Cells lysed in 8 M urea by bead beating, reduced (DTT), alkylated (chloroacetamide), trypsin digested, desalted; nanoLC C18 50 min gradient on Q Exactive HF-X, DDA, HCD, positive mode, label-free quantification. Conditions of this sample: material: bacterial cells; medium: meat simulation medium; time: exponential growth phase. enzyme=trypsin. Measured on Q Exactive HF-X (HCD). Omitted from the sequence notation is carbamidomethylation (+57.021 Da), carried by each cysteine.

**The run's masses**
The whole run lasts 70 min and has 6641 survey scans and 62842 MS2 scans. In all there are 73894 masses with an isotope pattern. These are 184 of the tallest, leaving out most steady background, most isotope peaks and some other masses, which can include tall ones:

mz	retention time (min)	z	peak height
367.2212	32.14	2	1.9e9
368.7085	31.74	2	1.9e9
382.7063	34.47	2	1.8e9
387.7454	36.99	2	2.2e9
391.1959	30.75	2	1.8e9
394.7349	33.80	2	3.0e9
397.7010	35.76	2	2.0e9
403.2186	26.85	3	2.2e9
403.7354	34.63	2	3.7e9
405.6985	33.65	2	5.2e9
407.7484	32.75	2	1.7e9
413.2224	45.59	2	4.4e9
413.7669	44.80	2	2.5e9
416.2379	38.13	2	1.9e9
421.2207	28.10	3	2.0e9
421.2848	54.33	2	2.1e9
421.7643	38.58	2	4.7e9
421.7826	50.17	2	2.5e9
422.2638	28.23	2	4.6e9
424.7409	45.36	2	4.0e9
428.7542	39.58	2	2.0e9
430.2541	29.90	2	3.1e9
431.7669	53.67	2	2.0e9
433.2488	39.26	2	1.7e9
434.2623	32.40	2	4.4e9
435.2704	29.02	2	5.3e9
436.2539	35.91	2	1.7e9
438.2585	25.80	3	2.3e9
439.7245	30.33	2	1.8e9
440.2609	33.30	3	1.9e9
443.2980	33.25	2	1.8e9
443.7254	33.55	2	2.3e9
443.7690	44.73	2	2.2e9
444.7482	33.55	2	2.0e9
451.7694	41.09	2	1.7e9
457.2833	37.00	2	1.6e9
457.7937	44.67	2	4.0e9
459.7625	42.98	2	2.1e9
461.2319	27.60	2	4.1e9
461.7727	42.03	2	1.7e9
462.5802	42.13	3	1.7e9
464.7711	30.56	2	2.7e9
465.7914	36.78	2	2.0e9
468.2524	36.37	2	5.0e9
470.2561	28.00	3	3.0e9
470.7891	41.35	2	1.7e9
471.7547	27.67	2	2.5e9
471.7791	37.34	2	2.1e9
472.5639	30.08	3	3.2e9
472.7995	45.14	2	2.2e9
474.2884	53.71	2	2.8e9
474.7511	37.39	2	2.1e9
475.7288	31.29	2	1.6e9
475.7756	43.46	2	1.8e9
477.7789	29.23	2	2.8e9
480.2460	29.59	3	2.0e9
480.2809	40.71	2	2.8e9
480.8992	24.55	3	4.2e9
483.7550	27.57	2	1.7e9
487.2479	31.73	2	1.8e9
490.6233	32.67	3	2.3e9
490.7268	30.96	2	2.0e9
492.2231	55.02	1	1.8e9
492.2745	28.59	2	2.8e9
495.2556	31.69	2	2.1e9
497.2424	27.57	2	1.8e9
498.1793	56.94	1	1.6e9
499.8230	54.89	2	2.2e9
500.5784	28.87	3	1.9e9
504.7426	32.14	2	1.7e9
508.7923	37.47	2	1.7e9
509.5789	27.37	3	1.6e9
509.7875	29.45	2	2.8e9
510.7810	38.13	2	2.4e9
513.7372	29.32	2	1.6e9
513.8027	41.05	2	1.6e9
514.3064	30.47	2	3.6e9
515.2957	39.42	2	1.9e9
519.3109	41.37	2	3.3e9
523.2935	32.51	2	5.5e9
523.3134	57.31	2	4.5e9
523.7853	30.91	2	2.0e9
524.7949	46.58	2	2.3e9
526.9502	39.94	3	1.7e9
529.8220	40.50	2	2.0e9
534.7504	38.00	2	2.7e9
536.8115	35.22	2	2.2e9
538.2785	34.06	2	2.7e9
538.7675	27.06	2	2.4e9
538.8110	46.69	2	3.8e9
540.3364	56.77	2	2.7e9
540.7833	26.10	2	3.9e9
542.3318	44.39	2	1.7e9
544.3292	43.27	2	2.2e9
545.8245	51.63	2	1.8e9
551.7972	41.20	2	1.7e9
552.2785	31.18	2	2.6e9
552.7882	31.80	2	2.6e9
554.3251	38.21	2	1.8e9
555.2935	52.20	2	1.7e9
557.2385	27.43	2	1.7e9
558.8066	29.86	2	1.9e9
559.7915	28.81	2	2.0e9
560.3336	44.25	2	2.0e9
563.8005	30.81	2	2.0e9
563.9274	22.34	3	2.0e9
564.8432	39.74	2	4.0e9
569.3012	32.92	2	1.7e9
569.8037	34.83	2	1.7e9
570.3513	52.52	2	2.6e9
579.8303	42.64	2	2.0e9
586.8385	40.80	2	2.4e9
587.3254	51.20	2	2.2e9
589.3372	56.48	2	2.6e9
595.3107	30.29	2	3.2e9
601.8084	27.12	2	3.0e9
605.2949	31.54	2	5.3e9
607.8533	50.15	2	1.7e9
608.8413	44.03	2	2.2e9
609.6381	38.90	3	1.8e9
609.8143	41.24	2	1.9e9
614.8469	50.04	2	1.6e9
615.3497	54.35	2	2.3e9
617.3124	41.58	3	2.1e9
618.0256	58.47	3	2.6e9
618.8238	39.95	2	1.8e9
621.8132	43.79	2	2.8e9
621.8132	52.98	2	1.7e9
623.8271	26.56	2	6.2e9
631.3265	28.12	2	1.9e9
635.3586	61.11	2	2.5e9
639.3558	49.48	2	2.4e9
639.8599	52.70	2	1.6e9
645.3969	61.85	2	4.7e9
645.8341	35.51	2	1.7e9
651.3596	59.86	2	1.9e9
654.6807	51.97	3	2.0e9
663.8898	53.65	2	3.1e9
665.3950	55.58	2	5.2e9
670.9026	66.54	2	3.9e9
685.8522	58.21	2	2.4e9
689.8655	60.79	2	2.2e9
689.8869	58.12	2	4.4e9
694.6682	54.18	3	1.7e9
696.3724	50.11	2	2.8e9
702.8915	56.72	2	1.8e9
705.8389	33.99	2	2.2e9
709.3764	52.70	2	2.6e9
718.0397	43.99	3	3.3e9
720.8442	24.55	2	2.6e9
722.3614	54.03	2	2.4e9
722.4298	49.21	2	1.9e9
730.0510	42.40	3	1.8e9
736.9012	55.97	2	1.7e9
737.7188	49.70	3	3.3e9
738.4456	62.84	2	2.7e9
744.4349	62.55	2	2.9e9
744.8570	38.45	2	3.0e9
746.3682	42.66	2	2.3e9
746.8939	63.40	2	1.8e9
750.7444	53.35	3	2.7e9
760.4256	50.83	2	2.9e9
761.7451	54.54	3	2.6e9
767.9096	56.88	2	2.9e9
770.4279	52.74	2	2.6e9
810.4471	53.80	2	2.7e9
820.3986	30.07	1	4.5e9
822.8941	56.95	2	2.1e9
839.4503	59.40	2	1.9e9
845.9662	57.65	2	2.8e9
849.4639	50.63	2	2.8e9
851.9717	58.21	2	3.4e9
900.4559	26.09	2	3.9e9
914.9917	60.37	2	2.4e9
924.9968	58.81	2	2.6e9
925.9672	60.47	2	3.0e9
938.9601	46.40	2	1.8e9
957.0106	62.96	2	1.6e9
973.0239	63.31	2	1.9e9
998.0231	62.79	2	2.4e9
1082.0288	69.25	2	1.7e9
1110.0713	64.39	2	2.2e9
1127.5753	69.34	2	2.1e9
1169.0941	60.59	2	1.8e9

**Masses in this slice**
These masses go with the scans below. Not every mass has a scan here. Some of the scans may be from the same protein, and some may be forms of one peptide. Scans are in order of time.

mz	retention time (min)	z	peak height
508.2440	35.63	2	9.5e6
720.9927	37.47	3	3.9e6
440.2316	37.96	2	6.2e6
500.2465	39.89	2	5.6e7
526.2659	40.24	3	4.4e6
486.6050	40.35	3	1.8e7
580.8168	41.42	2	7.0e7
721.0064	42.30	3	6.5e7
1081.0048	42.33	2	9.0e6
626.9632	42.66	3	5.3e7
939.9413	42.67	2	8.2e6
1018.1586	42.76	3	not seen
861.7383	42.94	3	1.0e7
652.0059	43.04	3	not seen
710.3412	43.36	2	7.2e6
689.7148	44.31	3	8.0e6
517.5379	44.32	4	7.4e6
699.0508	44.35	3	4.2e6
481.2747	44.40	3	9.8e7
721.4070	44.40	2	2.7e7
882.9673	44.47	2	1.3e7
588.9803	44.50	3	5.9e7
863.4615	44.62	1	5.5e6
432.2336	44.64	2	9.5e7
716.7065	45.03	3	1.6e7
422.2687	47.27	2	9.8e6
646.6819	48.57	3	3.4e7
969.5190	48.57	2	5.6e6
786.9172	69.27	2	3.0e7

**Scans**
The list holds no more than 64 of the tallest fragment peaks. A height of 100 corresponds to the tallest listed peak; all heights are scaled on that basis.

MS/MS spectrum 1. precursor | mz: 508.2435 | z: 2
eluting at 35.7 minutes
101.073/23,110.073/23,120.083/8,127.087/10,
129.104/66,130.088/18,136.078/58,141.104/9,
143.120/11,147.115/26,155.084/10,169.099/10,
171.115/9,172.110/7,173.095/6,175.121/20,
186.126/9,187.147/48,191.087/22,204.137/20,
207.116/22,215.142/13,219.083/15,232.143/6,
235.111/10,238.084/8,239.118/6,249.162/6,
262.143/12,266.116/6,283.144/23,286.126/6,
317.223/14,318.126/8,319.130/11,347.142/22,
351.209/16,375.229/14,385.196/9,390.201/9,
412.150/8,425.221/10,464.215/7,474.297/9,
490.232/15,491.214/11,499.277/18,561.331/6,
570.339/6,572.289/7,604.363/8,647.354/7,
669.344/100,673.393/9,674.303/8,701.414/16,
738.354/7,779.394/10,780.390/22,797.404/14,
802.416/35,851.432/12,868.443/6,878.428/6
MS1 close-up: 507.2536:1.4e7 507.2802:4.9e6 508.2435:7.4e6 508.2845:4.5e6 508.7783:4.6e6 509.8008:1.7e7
Ranked matches:
1. M(ox)AQPFSYR (prob. 0.99)
Marked peaks:
immonium Q 101.073
immonium F 120.083
immonium Y 136.078
b2-CH4SO 155.084
y1 175.121
a2 191.087
b2 219.083
b3-CH4SO 283.144
b3 347.142
y6-H2O++ 390.201
y3 425.221
y4 572.289
y5 669.344
y6-H2O 779.394
y6 797.404
y7 868.443

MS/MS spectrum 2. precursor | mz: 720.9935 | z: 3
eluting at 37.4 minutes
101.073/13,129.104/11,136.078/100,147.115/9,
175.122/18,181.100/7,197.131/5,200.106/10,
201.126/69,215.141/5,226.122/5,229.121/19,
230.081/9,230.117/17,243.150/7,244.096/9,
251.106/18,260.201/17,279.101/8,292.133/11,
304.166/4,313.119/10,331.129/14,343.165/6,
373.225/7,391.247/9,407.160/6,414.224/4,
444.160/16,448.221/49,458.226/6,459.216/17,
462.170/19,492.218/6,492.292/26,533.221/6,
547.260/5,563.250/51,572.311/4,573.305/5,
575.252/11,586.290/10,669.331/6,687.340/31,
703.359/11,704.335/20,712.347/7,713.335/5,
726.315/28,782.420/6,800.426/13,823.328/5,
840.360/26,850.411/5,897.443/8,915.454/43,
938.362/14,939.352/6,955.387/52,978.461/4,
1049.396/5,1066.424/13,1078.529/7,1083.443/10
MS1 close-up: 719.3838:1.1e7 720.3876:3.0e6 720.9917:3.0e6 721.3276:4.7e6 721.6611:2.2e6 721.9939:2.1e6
Ranked matches:
1. DINKDTIDYQDNYDGSER (prob. 0.99)
Marked peaks:
immonium Q 101.073
immonium Y 136.078
y1 175.122
int. TI-H2O 197.131
a2 201.126
int. TI 215.141
b2 229.121
int. DN 230.081
int. NK 243.150
int. QD 244.096
int. DY-CO 251.106
int. DY 279.101
int. YQ 292.133
y2 304.166
b3 343.165
int. DYQ 407.160
y4 448.221
b8++ 458.226
y9-H2O++ 533.221
y5 563.250
b5 586.290
b6-H2O 669.331
b6 687.340
y6 726.315
b7-H2O 782.420
b7 800.426
y7-NH3 823.328
y7 840.360
b8-H2O 897.443
b8 915.454
y8-NH3 938.362
y8 955.387
y9-NH3 1066.424
b9 1078.529
y9 1083.443

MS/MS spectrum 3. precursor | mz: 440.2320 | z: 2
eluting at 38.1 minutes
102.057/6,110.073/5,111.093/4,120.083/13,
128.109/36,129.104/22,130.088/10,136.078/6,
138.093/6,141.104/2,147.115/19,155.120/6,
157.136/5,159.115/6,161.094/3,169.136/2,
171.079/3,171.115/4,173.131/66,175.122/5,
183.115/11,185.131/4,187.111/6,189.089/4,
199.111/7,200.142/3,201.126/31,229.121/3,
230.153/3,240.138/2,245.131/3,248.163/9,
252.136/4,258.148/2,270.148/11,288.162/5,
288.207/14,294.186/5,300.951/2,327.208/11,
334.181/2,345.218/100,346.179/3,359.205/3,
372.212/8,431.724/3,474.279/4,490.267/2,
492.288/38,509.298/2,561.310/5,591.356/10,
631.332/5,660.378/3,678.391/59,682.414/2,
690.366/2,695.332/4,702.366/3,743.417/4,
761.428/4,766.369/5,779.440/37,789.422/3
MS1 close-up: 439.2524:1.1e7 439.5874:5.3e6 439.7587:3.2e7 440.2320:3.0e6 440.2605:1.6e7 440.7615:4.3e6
Ranked matches:
1. IAMEM(ox)LR (prob. 0.40)
2. IAM(ox)EMLR (prob. 0.30)
Marked peaks, assuming the first:
immonium E 102.057
a2 157.136
y1 175.122
b2 185.131
y2 288.207
y5-CH4SO 631.332
y5 695.332
y6-CH4SO 702.366
y6 766.369
Looks chimeric with: VTSVFPTK (2+), giving y1 147.115, b2 201.126, y2 248.163, y3 345.218, y4 492.288, y5 591.356, y6 678.391, y7 779.440

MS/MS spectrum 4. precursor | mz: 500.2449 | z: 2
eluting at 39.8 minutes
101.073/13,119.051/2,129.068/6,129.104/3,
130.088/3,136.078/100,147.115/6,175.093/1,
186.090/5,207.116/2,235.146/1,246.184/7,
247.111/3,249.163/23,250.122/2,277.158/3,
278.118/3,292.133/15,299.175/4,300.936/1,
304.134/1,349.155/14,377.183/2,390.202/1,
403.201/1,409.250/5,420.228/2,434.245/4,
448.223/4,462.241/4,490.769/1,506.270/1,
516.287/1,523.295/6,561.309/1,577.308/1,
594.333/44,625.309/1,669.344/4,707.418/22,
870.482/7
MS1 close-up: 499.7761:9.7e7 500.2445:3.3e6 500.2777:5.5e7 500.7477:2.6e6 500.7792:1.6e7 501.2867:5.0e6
Ranked matches:
1. MAQPFSYR (prob. 0.60)
Marked peaks:
immonium Y 136.078
a2 175.093
y6-H2O++ 390.202
y5 669.344

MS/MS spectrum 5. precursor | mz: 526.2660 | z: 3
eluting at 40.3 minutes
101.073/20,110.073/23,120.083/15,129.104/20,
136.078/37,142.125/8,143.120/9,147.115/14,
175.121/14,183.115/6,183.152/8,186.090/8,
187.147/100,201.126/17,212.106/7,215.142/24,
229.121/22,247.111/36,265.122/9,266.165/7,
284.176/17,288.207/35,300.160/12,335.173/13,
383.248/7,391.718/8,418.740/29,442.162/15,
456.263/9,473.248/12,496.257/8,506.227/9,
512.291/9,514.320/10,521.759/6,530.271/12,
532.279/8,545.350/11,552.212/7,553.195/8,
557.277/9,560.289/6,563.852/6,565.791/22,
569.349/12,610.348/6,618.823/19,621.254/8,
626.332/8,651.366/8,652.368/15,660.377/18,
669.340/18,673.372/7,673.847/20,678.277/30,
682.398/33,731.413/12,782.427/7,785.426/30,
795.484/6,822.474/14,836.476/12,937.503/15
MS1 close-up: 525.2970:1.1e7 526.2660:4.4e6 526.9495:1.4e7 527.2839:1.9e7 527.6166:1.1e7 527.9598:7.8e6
Ranked matches:
1. RIEGITDLGDESDR selected as M+1 (prob. 0.90)
Marked peaks:
y1 175.121
b4 456.263
y4 506.227
b5 569.349
y5 621.254
y6 678.277
b7 785.426

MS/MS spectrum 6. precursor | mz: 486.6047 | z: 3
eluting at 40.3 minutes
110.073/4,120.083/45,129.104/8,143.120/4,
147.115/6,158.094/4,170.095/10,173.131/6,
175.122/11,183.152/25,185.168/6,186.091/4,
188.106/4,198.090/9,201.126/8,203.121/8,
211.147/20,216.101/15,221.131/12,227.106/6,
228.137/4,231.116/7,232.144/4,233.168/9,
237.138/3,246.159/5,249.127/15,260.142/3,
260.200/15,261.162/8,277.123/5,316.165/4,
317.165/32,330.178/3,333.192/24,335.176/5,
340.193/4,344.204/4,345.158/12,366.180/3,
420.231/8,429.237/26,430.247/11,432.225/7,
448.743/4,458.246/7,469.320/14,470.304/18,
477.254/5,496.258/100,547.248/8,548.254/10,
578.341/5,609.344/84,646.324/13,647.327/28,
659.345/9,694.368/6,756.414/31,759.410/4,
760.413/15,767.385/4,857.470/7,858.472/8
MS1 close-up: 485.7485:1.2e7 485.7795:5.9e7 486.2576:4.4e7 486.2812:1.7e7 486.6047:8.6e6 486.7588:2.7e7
Ranked matches:
1. IVVHELPYM(ox)VNK (prob. 0.90)
Marked peaks:
immonium H 110.073
y1 147.115
a2 185.168
y7-NH3++ 432.225
y8-H2O++ 496.258
b5 578.341
b11-H2O++ 647.327
y6 767.385

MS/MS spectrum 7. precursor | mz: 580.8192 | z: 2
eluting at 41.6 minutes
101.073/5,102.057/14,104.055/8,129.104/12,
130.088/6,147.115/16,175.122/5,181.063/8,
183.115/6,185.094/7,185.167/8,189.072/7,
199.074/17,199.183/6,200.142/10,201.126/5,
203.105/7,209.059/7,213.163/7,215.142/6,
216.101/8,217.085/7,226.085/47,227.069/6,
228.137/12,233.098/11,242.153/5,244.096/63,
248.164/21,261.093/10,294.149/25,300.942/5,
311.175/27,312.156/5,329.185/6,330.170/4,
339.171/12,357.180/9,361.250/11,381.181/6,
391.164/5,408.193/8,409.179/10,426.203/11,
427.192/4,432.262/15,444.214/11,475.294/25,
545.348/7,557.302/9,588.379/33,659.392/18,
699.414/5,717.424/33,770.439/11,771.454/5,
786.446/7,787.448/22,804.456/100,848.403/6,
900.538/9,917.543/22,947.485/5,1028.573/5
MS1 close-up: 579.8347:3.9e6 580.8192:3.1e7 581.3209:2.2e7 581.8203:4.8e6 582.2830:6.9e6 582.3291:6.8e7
Ranked matches:
1. ENISEINLTK (prob. 0.99)
Marked peaks:
a1 102.057
y1-H2O 129.104
y1-NH3 130.088
y1 147.115
int. IS-H2O 183.115
int. SE-H2O 199.074
int. NI-CO 200.142
int. IS 201.126
int. LT 215.142
a2 216.101
int. SE 217.085
b2-H2O 226.085
b2-NH3 227.069
int. NI 228.137
b2 244.096
y2 248.164
a3 329.185
int. ISE 330.170
b3-H2O 339.171
b3 357.180
y3 361.250
b4-H2O 426.203
b4-NH3 427.192
b4 444.214
y4 475.294
y5 588.379
y6-H2O 699.414
y6 717.424
y7-H2O 786.446
y7 804.456
y8 917.543

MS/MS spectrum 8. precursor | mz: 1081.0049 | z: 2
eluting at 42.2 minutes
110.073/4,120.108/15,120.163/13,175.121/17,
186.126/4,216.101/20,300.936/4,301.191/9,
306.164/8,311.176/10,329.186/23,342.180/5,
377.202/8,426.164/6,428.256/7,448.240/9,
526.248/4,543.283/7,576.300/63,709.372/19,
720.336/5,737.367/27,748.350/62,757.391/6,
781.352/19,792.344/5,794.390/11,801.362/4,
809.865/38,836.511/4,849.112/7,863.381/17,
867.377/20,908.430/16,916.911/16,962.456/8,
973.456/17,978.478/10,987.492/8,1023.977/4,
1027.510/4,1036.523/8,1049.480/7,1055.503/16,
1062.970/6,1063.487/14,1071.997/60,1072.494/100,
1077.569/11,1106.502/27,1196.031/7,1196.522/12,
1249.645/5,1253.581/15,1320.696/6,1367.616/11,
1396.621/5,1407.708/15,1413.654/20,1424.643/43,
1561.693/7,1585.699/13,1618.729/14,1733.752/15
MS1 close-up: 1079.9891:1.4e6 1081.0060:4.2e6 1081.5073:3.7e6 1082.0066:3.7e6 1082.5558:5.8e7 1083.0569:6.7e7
Ranked matches:
1. NTLVDGHGNFGSVDGDGAAAMR (prob. 0.99)
Marked peaks:
immonium H 110.073
y1 175.121
b2 216.101
a3 301.191
y2 306.164
b3-H2O 311.176
b3 329.186
y3 377.202
b4 428.256
y4 448.240
b5 543.283
y6 576.300
a7 709.372
b7-NH3 720.336
b7 737.367
y8 748.350
y16++ 781.352
b8 794.390
y17++ 809.865
y9 863.381
y18++ 867.377
b9 908.430
y19++ 916.911
y10 962.456
y20++ 973.456
y21++ 1023.977
a10 1027.510
y11 1049.480
b10 1055.503
prec-H2O++ 1071.997
prec-NH3++ 1072.494
y12 1106.502
y13 1253.581
y14 1367.616
b14-NH3 1396.621
b14 1413.654
y15 1424.643
y16 1561.693
b16 1585.699
y17 1618.729
y18 1733.752

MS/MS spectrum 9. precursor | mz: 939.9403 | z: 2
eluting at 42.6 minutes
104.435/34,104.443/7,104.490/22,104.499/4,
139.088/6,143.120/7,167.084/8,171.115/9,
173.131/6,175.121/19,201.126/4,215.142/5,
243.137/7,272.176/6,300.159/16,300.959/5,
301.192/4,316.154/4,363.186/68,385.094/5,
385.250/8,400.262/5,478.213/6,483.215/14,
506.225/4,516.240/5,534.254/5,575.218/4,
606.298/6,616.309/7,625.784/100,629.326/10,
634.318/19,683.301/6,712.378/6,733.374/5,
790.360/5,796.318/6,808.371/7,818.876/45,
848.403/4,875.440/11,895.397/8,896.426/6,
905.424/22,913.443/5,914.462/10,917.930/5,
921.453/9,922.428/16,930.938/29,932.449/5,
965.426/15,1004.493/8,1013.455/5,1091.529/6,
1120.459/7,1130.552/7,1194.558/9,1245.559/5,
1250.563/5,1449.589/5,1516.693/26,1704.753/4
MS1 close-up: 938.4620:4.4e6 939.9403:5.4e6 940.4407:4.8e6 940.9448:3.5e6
Ranked matches:
1. IEGITDLGDESDRDGMR (prob. 0.99)
Marked peaks:
int. GI-CO 143.120
int. GI 171.115
y1 175.121
a2 215.142
b2 243.137
b3 300.159
y3 363.186
y4 478.213
y8++ 483.215
y5-H2O 616.309
y11++ 625.784
b6 629.326
y5 634.318
y12++ 683.301
y14++ 790.360
y15++ 818.876
b9 914.462
prec-H2O++ 930.938
y8 965.426
y10-NH3 1120.459
b12 1245.559
y11 1250.563
b14 1516.693
b16 1704.753

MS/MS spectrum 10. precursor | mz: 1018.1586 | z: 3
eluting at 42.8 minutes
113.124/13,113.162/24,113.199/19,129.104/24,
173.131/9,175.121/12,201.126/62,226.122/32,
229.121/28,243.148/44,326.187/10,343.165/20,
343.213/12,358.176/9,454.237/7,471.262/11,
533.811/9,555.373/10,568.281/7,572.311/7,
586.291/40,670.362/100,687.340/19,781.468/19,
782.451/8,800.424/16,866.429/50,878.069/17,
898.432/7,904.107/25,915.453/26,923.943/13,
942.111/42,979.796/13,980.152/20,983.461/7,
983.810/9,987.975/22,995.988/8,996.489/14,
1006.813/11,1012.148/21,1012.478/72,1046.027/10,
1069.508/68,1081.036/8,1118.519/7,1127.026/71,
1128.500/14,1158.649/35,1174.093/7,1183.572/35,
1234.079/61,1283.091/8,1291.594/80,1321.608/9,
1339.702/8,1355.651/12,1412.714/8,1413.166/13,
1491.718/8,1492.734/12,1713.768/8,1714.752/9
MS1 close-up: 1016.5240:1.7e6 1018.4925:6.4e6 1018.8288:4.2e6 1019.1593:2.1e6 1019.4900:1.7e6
Relative to scan 2, this peptide measures about 891.50 Da heavier. The peaks in common include that scan's b2, b3, b5, b6, b7, b8 and y1. Shifted by that mass: that scan's y4 to 1339.702 (y12 here).
Ranked matches:
1. DINKDTIDYQDNYDGSEREPEVLPAR (prob. 0.99)
Marked peaks:
y1 175.121
a2 201.126
b2 229.121
int. NK 243.148
y3-NH3 326.187
b3 343.165
y3 343.213
int. NKD 358.176
b4-NH3 454.237
b4 471.262
y9++ 533.811
y5 555.373
b5-H2O 568.281
b5 586.291
y12++ 670.362
b6 687.340
y7 781.468
b7 800.424
y15++ 866.429
b8-NH3 898.432
y23+++ 904.107
b8 915.453
y16++ 923.943
y24+++ 942.111
y17++ 987.975
prec-H2O+++ 1012.148
prec-NH3+++ 1012.478
y18++ 1069.508
y19++ 1127.026
y20++ 1183.572
y21++ 1234.079
y22-NH3++ 1283.091
y22++ 1291.594
b11 1321.608
y12 1339.702
y23++ 1355.651

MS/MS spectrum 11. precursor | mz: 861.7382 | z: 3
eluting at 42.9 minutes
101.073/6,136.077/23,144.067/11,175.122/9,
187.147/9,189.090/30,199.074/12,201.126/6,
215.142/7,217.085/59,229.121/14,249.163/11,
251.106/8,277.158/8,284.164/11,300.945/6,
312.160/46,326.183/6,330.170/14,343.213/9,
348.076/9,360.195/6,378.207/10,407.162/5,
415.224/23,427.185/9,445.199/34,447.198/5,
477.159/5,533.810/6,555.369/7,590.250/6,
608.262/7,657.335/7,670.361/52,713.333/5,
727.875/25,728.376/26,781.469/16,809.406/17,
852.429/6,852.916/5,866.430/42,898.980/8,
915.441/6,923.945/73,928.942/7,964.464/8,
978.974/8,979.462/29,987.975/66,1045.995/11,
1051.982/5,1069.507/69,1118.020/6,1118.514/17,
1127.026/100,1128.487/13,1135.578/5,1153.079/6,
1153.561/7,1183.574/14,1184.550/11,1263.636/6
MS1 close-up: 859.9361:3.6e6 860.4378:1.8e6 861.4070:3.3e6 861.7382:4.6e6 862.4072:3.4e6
Ranked matches:
1. DTIDYQDNYDGSEREPEVLPAR selected as M+1 (prob. 0.99)
Marked peaks:
immonium Q 101.073
immonium Y 136.077
y1 175.122
int. TI-CO 187.147
a2 189.090
b2-H2O 199.074
int. ID-CO 201.126
int. TI 215.142
b2 217.085
int. ID 229.121
b3-H2O 312.160
y3-NH3 326.183
b3 330.170
y3 343.213
int. DYQ 407.162
b4-H2O 427.185
b4 445.199
y9++ 533.810
y5 555.369
b5-H2O 590.250
b5 608.262
y12++ 670.361
y13++ 727.875
y13++ isotope 728.376
y7 781.469
y14++ 809.406
y15++ 866.430
y16++ 923.945
y17-H2O++ 978.974
y17-NH3++ 979.462
y17++ 987.975
y18++ 1069.507
y19-H2O++ 1118.020
y19-NH3++ 1118.514
y19++ 1127.026
y20++ 1183.574

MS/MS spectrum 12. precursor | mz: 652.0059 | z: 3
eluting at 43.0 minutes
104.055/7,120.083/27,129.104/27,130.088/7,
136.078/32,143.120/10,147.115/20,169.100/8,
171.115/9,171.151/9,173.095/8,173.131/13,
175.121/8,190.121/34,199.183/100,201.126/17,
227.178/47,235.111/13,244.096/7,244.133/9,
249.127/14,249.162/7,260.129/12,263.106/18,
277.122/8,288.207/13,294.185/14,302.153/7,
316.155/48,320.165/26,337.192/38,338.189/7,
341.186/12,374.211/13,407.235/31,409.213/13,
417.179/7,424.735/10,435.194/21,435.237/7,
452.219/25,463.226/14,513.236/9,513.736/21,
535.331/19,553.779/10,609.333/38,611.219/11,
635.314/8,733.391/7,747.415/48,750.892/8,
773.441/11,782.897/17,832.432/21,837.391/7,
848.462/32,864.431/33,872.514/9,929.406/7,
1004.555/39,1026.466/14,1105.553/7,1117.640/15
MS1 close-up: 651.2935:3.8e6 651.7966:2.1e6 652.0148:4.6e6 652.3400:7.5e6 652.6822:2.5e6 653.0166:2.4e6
Ranked matches:
1. ILYGM(ox)NELGVTPDKPYK (prob. 0.90)
Marked peaks:
immonium M 104.055
y1-H2O 129.104
y1-NH3 130.088
immonium Y 136.078
int. LG-CO 143.120
y1 147.115
int. LG 171.115
int. VT-CO 173.131
a2 199.183
int. VT 201.126
b2 227.178
int. NE 244.096
int. DK 244.133
int. PDK 341.186
y6++ 374.211
y3 407.235
y7++ 424.735
y4 535.331
y6 747.415
y14++ 782.897
y15-CH4SO++ 832.432
b7 837.391
y7 848.462
y15++ 864.431
y9 1004.555
y10 1117.640

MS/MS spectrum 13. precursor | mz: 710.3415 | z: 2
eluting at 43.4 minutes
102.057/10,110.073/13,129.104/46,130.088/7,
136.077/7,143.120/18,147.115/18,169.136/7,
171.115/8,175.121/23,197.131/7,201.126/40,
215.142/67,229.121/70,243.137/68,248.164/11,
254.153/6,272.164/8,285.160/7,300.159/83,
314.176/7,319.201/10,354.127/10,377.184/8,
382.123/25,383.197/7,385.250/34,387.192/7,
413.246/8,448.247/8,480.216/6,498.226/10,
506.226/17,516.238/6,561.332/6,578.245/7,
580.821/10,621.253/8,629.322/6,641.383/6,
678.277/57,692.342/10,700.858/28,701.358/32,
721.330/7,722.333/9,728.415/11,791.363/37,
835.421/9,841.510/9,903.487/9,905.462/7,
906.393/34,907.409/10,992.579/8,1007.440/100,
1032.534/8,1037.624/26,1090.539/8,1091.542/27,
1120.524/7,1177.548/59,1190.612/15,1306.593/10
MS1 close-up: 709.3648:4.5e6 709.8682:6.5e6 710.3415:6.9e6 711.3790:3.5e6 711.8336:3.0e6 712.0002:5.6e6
Against scan 9, this peptide measures about 459.20 Da lighter. Recurring here: scan 9's b2, b3, b6 and y1. Shifted by that mass: scan 9's y8 to 506.226 (y4 here), y11 to 791.363 (y7 here).
Ranked matches:
1. IEGITDLGDESDR (prob. 0.99)
Marked peaks:
immonium E 102.057
int. GI-CO 143.120
int. GI 171.115
y1 175.121
int. DL-CO 201.126
a2 215.142
int. DL 229.121
b2 243.137
a3 272.164
b3 300.159
y3 377.184
a4 385.250
int. GITD 387.192
b4 413.246
y4 506.226
y5 621.253
b6 629.322
y6 678.277
y7 791.363
y8 906.393
y9 1007.440
y10 1120.524
y11 1177.548
y12 1306.593

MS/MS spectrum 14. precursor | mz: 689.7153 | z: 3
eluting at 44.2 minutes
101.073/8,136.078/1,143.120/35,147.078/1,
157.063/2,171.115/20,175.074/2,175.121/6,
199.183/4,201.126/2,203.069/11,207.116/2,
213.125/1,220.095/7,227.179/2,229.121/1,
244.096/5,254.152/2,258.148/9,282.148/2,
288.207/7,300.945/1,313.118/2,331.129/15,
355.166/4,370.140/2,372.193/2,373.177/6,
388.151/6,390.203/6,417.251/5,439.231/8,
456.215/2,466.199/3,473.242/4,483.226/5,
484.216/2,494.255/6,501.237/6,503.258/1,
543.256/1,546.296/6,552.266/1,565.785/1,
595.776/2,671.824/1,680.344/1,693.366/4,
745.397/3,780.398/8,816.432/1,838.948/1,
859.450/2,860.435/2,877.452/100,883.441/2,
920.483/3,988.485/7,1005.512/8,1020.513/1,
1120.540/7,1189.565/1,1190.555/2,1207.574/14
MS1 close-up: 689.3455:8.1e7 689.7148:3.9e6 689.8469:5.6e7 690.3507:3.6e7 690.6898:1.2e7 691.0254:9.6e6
Ranked matches: no reliable match

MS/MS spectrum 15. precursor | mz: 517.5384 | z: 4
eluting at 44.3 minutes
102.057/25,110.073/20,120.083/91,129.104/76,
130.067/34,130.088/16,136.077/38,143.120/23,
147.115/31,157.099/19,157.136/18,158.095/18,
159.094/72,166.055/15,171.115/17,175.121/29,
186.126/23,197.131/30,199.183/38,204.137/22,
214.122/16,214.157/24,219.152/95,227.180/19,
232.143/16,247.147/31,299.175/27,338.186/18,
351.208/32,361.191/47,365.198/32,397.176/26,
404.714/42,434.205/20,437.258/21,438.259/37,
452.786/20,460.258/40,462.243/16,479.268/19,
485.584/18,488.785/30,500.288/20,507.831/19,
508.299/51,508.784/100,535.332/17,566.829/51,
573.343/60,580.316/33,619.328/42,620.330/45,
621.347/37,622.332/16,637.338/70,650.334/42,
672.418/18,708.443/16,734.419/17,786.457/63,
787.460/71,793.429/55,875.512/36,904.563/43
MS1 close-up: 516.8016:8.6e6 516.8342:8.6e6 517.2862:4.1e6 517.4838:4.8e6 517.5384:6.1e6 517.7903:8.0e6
Ranked matches:
1. ILYGMNELGVTPDKPYKK selected as M+1 (prob. 0.90)
Marked peaks:
immonium E 102.057
y1-H2O 129.104
y1-NH3 130.088
immonium Y 136.077
y1 147.115
a2 199.183
b2 227.180
y7++ 438.259
y8++ 488.785
y4 535.332
y10++ 566.829
y7 875.512

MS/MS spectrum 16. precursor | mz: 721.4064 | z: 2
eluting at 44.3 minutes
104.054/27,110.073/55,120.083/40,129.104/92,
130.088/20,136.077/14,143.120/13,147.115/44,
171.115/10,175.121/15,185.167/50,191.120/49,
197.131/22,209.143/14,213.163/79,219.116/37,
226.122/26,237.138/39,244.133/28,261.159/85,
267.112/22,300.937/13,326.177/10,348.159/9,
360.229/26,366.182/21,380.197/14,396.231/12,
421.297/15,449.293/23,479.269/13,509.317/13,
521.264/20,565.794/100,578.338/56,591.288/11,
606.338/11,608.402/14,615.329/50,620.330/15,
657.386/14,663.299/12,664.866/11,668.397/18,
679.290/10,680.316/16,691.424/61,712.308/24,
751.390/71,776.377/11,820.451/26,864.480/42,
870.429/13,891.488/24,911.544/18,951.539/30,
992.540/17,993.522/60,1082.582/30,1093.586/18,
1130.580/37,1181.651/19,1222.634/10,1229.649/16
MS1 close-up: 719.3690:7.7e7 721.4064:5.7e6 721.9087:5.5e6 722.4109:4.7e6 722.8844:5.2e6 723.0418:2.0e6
Relative to scan 6, the neutral mass is about 15.99 Da lighter. Shared peaks include that scan's b5 and y1. Shifted by that mass: scan 6's y6 to 751.390.
Ranked matches:
1. IVVHELPYMVNK (prob. 0.99)
Marked peaks:
immonium M 104.054
immonium H 110.073
y1-H2O 129.104
y1-NH3 130.088
immonium Y 136.077
y1 147.115
a2 185.167
int. VH-CO 209.143
b2 213.163
int. VH 237.138
y2-NH3 244.133
y2 261.159
int. HE 267.112
y3 360.229
int. VHE 366.182
int. HEL 380.197
a4 421.297
b4 449.293
int. VHEL 479.269
y9++ 565.794
b5 578.338
y10++ 615.329
y11++ 664.866
b6 691.424
y6 751.390
y7 864.480
b8 951.539
y8 993.522
b9 1082.582
y9 1130.580
b10 1181.651
y10 1229.649

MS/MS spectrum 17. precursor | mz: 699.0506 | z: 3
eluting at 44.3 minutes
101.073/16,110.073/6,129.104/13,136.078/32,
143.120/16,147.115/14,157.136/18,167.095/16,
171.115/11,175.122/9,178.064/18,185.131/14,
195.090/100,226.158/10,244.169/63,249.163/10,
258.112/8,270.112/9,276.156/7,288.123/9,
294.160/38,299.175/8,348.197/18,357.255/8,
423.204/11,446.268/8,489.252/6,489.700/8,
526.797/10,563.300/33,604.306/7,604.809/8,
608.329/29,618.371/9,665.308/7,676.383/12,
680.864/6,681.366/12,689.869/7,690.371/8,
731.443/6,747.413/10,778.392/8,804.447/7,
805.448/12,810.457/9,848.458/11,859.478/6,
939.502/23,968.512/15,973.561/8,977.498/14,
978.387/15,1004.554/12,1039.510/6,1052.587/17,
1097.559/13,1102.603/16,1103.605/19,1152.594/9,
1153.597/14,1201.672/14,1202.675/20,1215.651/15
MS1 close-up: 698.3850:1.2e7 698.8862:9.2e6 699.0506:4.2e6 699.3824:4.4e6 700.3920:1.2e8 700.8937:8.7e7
Ranked matches:
1. RILYGMNELGVTPDKPYK selected as M+1 (prob. 0.65)
2. RILYGMNELGVTPDKYPK selected as M+1 (prob. 0.20)
Marked peaks, assuming the first:
y1-H2O 129.104
immonium Y 136.078
y1 147.115
b8++ 489.252
y12++ 680.864
y12++ isotope 681.366
y6 747.413
b7 848.458
b8 977.498
y9 1004.554

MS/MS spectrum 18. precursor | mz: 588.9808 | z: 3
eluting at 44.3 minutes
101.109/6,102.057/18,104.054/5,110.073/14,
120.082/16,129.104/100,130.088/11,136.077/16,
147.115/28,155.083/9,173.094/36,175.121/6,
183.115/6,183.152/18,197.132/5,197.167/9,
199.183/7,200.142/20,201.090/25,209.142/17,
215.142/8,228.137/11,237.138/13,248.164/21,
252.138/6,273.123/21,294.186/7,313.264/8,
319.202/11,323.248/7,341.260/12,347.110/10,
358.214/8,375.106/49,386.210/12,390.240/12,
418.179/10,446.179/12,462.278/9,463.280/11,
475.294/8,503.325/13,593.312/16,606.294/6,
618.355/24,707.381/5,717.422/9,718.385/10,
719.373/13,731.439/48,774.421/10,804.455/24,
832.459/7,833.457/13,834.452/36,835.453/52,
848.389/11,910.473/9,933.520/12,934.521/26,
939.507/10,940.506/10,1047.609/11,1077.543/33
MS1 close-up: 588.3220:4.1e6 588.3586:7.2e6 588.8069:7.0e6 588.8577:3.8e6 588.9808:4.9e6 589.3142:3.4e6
Relative to scan 7, this peptide measures about 604.30 Da heavier. Shared peaks include that scan's y1, y2, y4, y6 and y7. Shifted by that mass: that scan's b2 to 848.389 (b7 here).
Ranked matches:
1. AEEFKENISEINLTK (prob. 0.99)
Marked peaks:
immonium K 101.109
immonium E 102.057
immonium F 120.082
y1-H2O 129.104
y1-NH3 130.088
y1 147.115
a2 173.094
b2 201.090
y2 248.164
y4 475.294
y6 717.422
y7 804.455
b7 848.389

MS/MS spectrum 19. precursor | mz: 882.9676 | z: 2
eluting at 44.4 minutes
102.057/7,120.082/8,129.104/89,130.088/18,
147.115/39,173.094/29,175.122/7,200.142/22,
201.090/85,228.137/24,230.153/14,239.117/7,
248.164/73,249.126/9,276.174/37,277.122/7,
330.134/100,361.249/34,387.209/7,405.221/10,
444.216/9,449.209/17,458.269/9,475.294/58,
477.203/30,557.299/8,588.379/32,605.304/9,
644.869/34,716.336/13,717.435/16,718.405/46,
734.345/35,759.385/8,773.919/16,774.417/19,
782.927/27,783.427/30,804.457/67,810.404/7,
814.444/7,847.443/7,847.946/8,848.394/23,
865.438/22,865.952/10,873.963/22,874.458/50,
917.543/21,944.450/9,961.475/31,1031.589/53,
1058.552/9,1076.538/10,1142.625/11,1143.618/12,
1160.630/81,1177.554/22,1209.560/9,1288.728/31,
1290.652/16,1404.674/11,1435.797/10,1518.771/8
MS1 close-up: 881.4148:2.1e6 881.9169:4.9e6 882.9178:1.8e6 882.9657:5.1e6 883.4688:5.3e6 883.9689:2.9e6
Same neutral mass as scan 18, in a different charge state and at about the same time. Recurring here: that scan's b2, b7, y1, y2, y4 and y7.
Ranked matches:
1. AEEFKENISEINLTK (prob. 0.99)
Marked peaks:
immonium E 102.057
immonium F 120.082
y1-H2O 129.104
y1-NH3 130.088
y1 147.115
a2 173.094
int. NI-CO 200.142
b2 201.090
int. NI 228.137
y2-H2O 230.153
y2 248.164
int. EF-CO 249.126
int. FK 276.174
int. EF 277.122
b3 330.134
y3 361.249
int. EFK-H2O 387.209
int. EFK 405.221
int. ENIS 444.216
a4 449.209
y4-NH3 458.269
y4 475.294
b4 477.203
y5 588.379
b5 605.304
y11++ 644.869
b6-H2O 716.336
y12++ 718.405
b6 734.345
b13++ 759.385
y13-H2O++ 773.919
y13-NH3++ 774.417
y13++ 782.927
y13++ isotope 783.427
y7 804.457
y14++ 847.443
y14++ isotope 847.946
b7 848.394
prec-H2O++ 873.963
prec-NH3++ 874.458
y8 917.543
b8-NH3 944.450
b8 961.475
y9 1031.589
y10-H2O 1142.625
y10 1160.630
b10 1177.554
y11 1288.728
b12 1404.674
y12 1435.797

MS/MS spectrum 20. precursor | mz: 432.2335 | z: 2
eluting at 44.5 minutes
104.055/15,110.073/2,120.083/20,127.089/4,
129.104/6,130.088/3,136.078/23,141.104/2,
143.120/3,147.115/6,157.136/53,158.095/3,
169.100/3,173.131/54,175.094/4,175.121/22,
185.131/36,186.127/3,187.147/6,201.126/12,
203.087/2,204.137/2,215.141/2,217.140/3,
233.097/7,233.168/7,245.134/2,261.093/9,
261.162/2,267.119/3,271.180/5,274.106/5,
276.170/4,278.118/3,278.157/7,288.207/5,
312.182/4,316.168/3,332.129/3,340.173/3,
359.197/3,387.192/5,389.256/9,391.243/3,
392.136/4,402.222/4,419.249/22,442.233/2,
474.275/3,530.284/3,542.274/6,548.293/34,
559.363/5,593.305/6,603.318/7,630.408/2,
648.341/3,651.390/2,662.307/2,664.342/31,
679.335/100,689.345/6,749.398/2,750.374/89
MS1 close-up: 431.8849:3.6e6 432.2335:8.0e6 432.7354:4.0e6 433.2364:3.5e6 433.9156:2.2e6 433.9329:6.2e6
Ranked matches:
1. IAMEMLR (prob. 0.99)
Marked peaks:
immonium M 104.055
a2 157.136
y1-NH3 158.095
y1 175.121
b2 185.131
int. AM 203.087
int. ML-CO 217.140
int. ME-CO 233.097
int. ML 245.134
int. ME 261.093
y2-NH3 271.180
y2 288.207
int. AME 332.129
y5++ 340.173
int. MEM 392.136
y3-NH3 402.222
y3 419.249
y4-H2O 530.284
y4 548.293
y5-NH3 662.307
y5 679.335
b6 689.345
y6 750.374

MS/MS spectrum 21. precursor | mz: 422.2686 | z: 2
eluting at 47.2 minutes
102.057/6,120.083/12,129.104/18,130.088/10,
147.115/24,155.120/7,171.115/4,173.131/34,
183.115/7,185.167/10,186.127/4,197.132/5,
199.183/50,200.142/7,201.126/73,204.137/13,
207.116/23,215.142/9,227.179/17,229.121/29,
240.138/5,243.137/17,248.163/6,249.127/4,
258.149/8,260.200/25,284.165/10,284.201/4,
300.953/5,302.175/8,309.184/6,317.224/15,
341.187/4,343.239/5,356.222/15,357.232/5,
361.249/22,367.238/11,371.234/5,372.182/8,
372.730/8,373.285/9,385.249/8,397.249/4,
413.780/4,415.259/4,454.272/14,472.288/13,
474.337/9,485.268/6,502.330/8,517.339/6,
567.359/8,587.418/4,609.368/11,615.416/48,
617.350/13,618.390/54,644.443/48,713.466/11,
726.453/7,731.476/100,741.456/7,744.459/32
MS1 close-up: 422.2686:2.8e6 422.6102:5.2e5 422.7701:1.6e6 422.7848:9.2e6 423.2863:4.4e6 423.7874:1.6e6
Ranked matches:
1. VEIEILK (prob. 0.50)
2. VEIELLK (prob. 0.50)
Marked peaks, assuming the first:
immonium E 102.057
y1-H2O 129.104
y1-NH3 130.088
y1 147.115
a2 201.126
b2 229.121
y2 260.200
int. IEI 356.222
int. EIE 372.182
y6++ 372.730
y3 373.285
int. EIEI 485.268
y4 502.330
y5 615.416
y6-H2O 726.453
y6 744.459
Looks chimeric with: LSGLITIK (2+), giving b3 258.149, y3 361.249, b4 371.234, y4 474.337, y5 587.418, y6 644.443, y7 731.476

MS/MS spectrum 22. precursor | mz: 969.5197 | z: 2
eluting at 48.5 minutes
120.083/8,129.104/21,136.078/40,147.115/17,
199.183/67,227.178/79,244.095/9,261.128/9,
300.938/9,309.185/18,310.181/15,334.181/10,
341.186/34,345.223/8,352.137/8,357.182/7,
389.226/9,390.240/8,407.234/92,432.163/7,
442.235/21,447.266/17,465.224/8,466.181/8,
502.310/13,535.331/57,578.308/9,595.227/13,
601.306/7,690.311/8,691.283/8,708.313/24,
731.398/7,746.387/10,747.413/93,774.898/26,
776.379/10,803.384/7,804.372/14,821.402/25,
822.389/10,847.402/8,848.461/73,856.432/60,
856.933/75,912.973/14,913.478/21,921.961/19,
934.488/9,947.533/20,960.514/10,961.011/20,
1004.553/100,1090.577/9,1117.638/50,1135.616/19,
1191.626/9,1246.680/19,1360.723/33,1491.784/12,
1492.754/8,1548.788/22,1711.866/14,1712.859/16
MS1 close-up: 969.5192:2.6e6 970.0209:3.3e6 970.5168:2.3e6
Compared with scan 12, this peptide measures about 15.97 Da lighter. Shared peaks include that scan's b2, y1, y3, y4, y6, y7, y9 and y10. Moved by the same mass, divided by the ion's charge: that scan's b7 to 821.402, y14++ to 774.898, y15++ to 856.432.
Ranked matches:
1. ILYGMNELGVTPDKPYK (prob. 0.99)
Marked peaks:
y1-H2O 129.104
immonium Y 136.078
y1 147.115
a2 199.183
b2 227.178
int. NE 244.095
int. PY 261.128
y2 310.181
int. LYG 334.181
int. PDK 341.186
int. YGM 352.137
int. NEL 357.182
y3-H2O 389.226
b3 390.240
y3 407.234
int. GMNE 432.163
int. TPDK 442.235
b4 447.266
int. LYGM 465.224
int. YGMN 466.181
y4 535.331
b5 578.308
int. PDKPY 601.306
y13++ 746.387
y6 747.413
y14++ 774.898
b7-H2O 803.384
b7-NH3 804.372
b7 821.402
y7 848.461
y15++ 856.432
y15++ isotope 856.933
y16++ 912.973
y16++ isotope 913.478
b8 934.488
y8 947.533
prec-H2O++ 960.514
prec-NH3++ 961.011
y9 1004.553
b10 1090.577
y10 1117.638
b11 1191.626
y11 1246.680
y12 1360.723
y13 1491.784
y14 1548.788
y15 1711.866
y15 isotope 1712.859

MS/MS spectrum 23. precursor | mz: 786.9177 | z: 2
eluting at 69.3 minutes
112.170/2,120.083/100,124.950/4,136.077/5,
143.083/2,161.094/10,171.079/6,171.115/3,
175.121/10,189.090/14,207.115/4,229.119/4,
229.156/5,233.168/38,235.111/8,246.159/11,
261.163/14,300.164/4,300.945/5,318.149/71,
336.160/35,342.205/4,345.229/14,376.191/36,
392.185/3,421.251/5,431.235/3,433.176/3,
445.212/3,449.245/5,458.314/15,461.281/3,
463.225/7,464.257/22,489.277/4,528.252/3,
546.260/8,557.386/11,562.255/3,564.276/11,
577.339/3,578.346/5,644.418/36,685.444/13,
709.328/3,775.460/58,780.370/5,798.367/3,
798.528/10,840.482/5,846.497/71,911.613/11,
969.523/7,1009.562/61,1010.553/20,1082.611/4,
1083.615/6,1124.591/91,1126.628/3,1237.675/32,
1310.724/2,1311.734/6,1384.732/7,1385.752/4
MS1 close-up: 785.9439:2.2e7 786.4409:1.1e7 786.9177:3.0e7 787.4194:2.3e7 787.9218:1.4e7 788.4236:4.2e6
Ranked matches:
1. TSFLDYAMSVIVAR (prob. 0.99)
Marked peaks:
immonium F 120.083
immonium Y 136.077
a2 161.094
b2-H2O 171.079
int. VA 171.115
y1 175.121
b2 189.090
int. SF-CO 207.115
int. LD 229.119
int. SF 235.111
y2 246.159
b3-H2O 318.149
b3 336.160
y3 345.229
int. LDY 392.185
a4 421.251
b4-H2O 431.235
b4 449.245
y4 458.314
int. SFLD 463.225
b5-H2O 546.260
y5 557.386
b5 564.276
y6 644.418
b6-H2O 709.328
y7 775.460
b7-H2O 780.370
y8 846.497
y9 1009.562
y10 1124.591
y11 1237.675
Looks chimeric with: FIDLLEYVLPGYK (2+), giving b2 261.163, b3 376.191, y4 464.257, b4 489.277, y5 577.339

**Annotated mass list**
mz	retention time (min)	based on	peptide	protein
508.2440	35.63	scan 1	M(ox)AQPFSYR	gyrA
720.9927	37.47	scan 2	DINKDTIDYQDNYDGSER	gyrA
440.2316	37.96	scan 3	IAMEM(ox)LR (only a guess)	gyrA, if the peptide is right
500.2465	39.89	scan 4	MAQPFSYR (uncertain)	gyrA, if the peptide is right
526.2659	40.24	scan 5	RIEGITDLGDESDR selected as M+1	gyrA
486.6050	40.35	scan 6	IVVHELPYM(ox)VNK	gyrA
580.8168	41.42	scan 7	ENISEINLTK	gyrA
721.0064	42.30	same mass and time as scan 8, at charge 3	NTLVDGHGNFGSVDGDGAAAMR	gyrA
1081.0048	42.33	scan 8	NTLVDGHGNFGSVDGDGAAAMR	gyrA
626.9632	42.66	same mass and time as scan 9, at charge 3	IEGITDLGDESDRDGMR	gyrA
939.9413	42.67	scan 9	IEGITDLGDESDRDGMR	gyrA
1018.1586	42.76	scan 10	DINKDTIDYQDNYDGSEREPEVLPAR	gyrA
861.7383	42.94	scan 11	DTIDYQDNYDGSEREPEVLPAR selected as M+1	gyrA
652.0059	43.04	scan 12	ILYGM(ox)NELGVTPDKPYK	gyrA
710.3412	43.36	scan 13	IEGITDLGDESDR	gyrA
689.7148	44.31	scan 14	unlabelled	-
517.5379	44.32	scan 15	ILYGMNELGVTPDKPYKK selected as M+1	gyrA
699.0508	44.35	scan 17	RILYGMNELGVTPDKPYK selected as M+1 (uncertain)	gyrA, if the peptide is right
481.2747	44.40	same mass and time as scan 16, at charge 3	IVVHELPYMVNK	gyrA
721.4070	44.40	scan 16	IVVHELPYMVNK	gyrA
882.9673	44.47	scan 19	AEEFKENISEINLTK	gyrA
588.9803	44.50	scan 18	AEEFKENISEINLTK	gyrA
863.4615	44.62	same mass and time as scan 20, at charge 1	IAMEMLR	gyrA
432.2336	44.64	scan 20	IAMEMLR	gyrA
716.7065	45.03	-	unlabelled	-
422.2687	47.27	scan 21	VEIEILK (I or L uncertain)	gyrA
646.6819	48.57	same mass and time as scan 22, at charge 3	ILYGMNELGVTPDKPYK	gyrA
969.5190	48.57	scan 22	ILYGMNELGVTPDKPYK	gyrA
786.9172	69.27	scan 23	TSFLDYAMSVIVAR	gyrA

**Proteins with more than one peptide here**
- Scans 1, 2, 5, 6, 7, 8, 9, 10, 11, 12, 13, 15, 16, 18, 19, 20, 21, 22 and 23: 16 peptides of DNA gyrase subunit A (gyrA, A0AAW9K1X2). These scans cover residues 2-16, 20-33, 49-66, 93-122, 131-163, 247-253, 259-270 and 285-302 of its 849 residues. Scans 3, 4 and 17 may belong here too.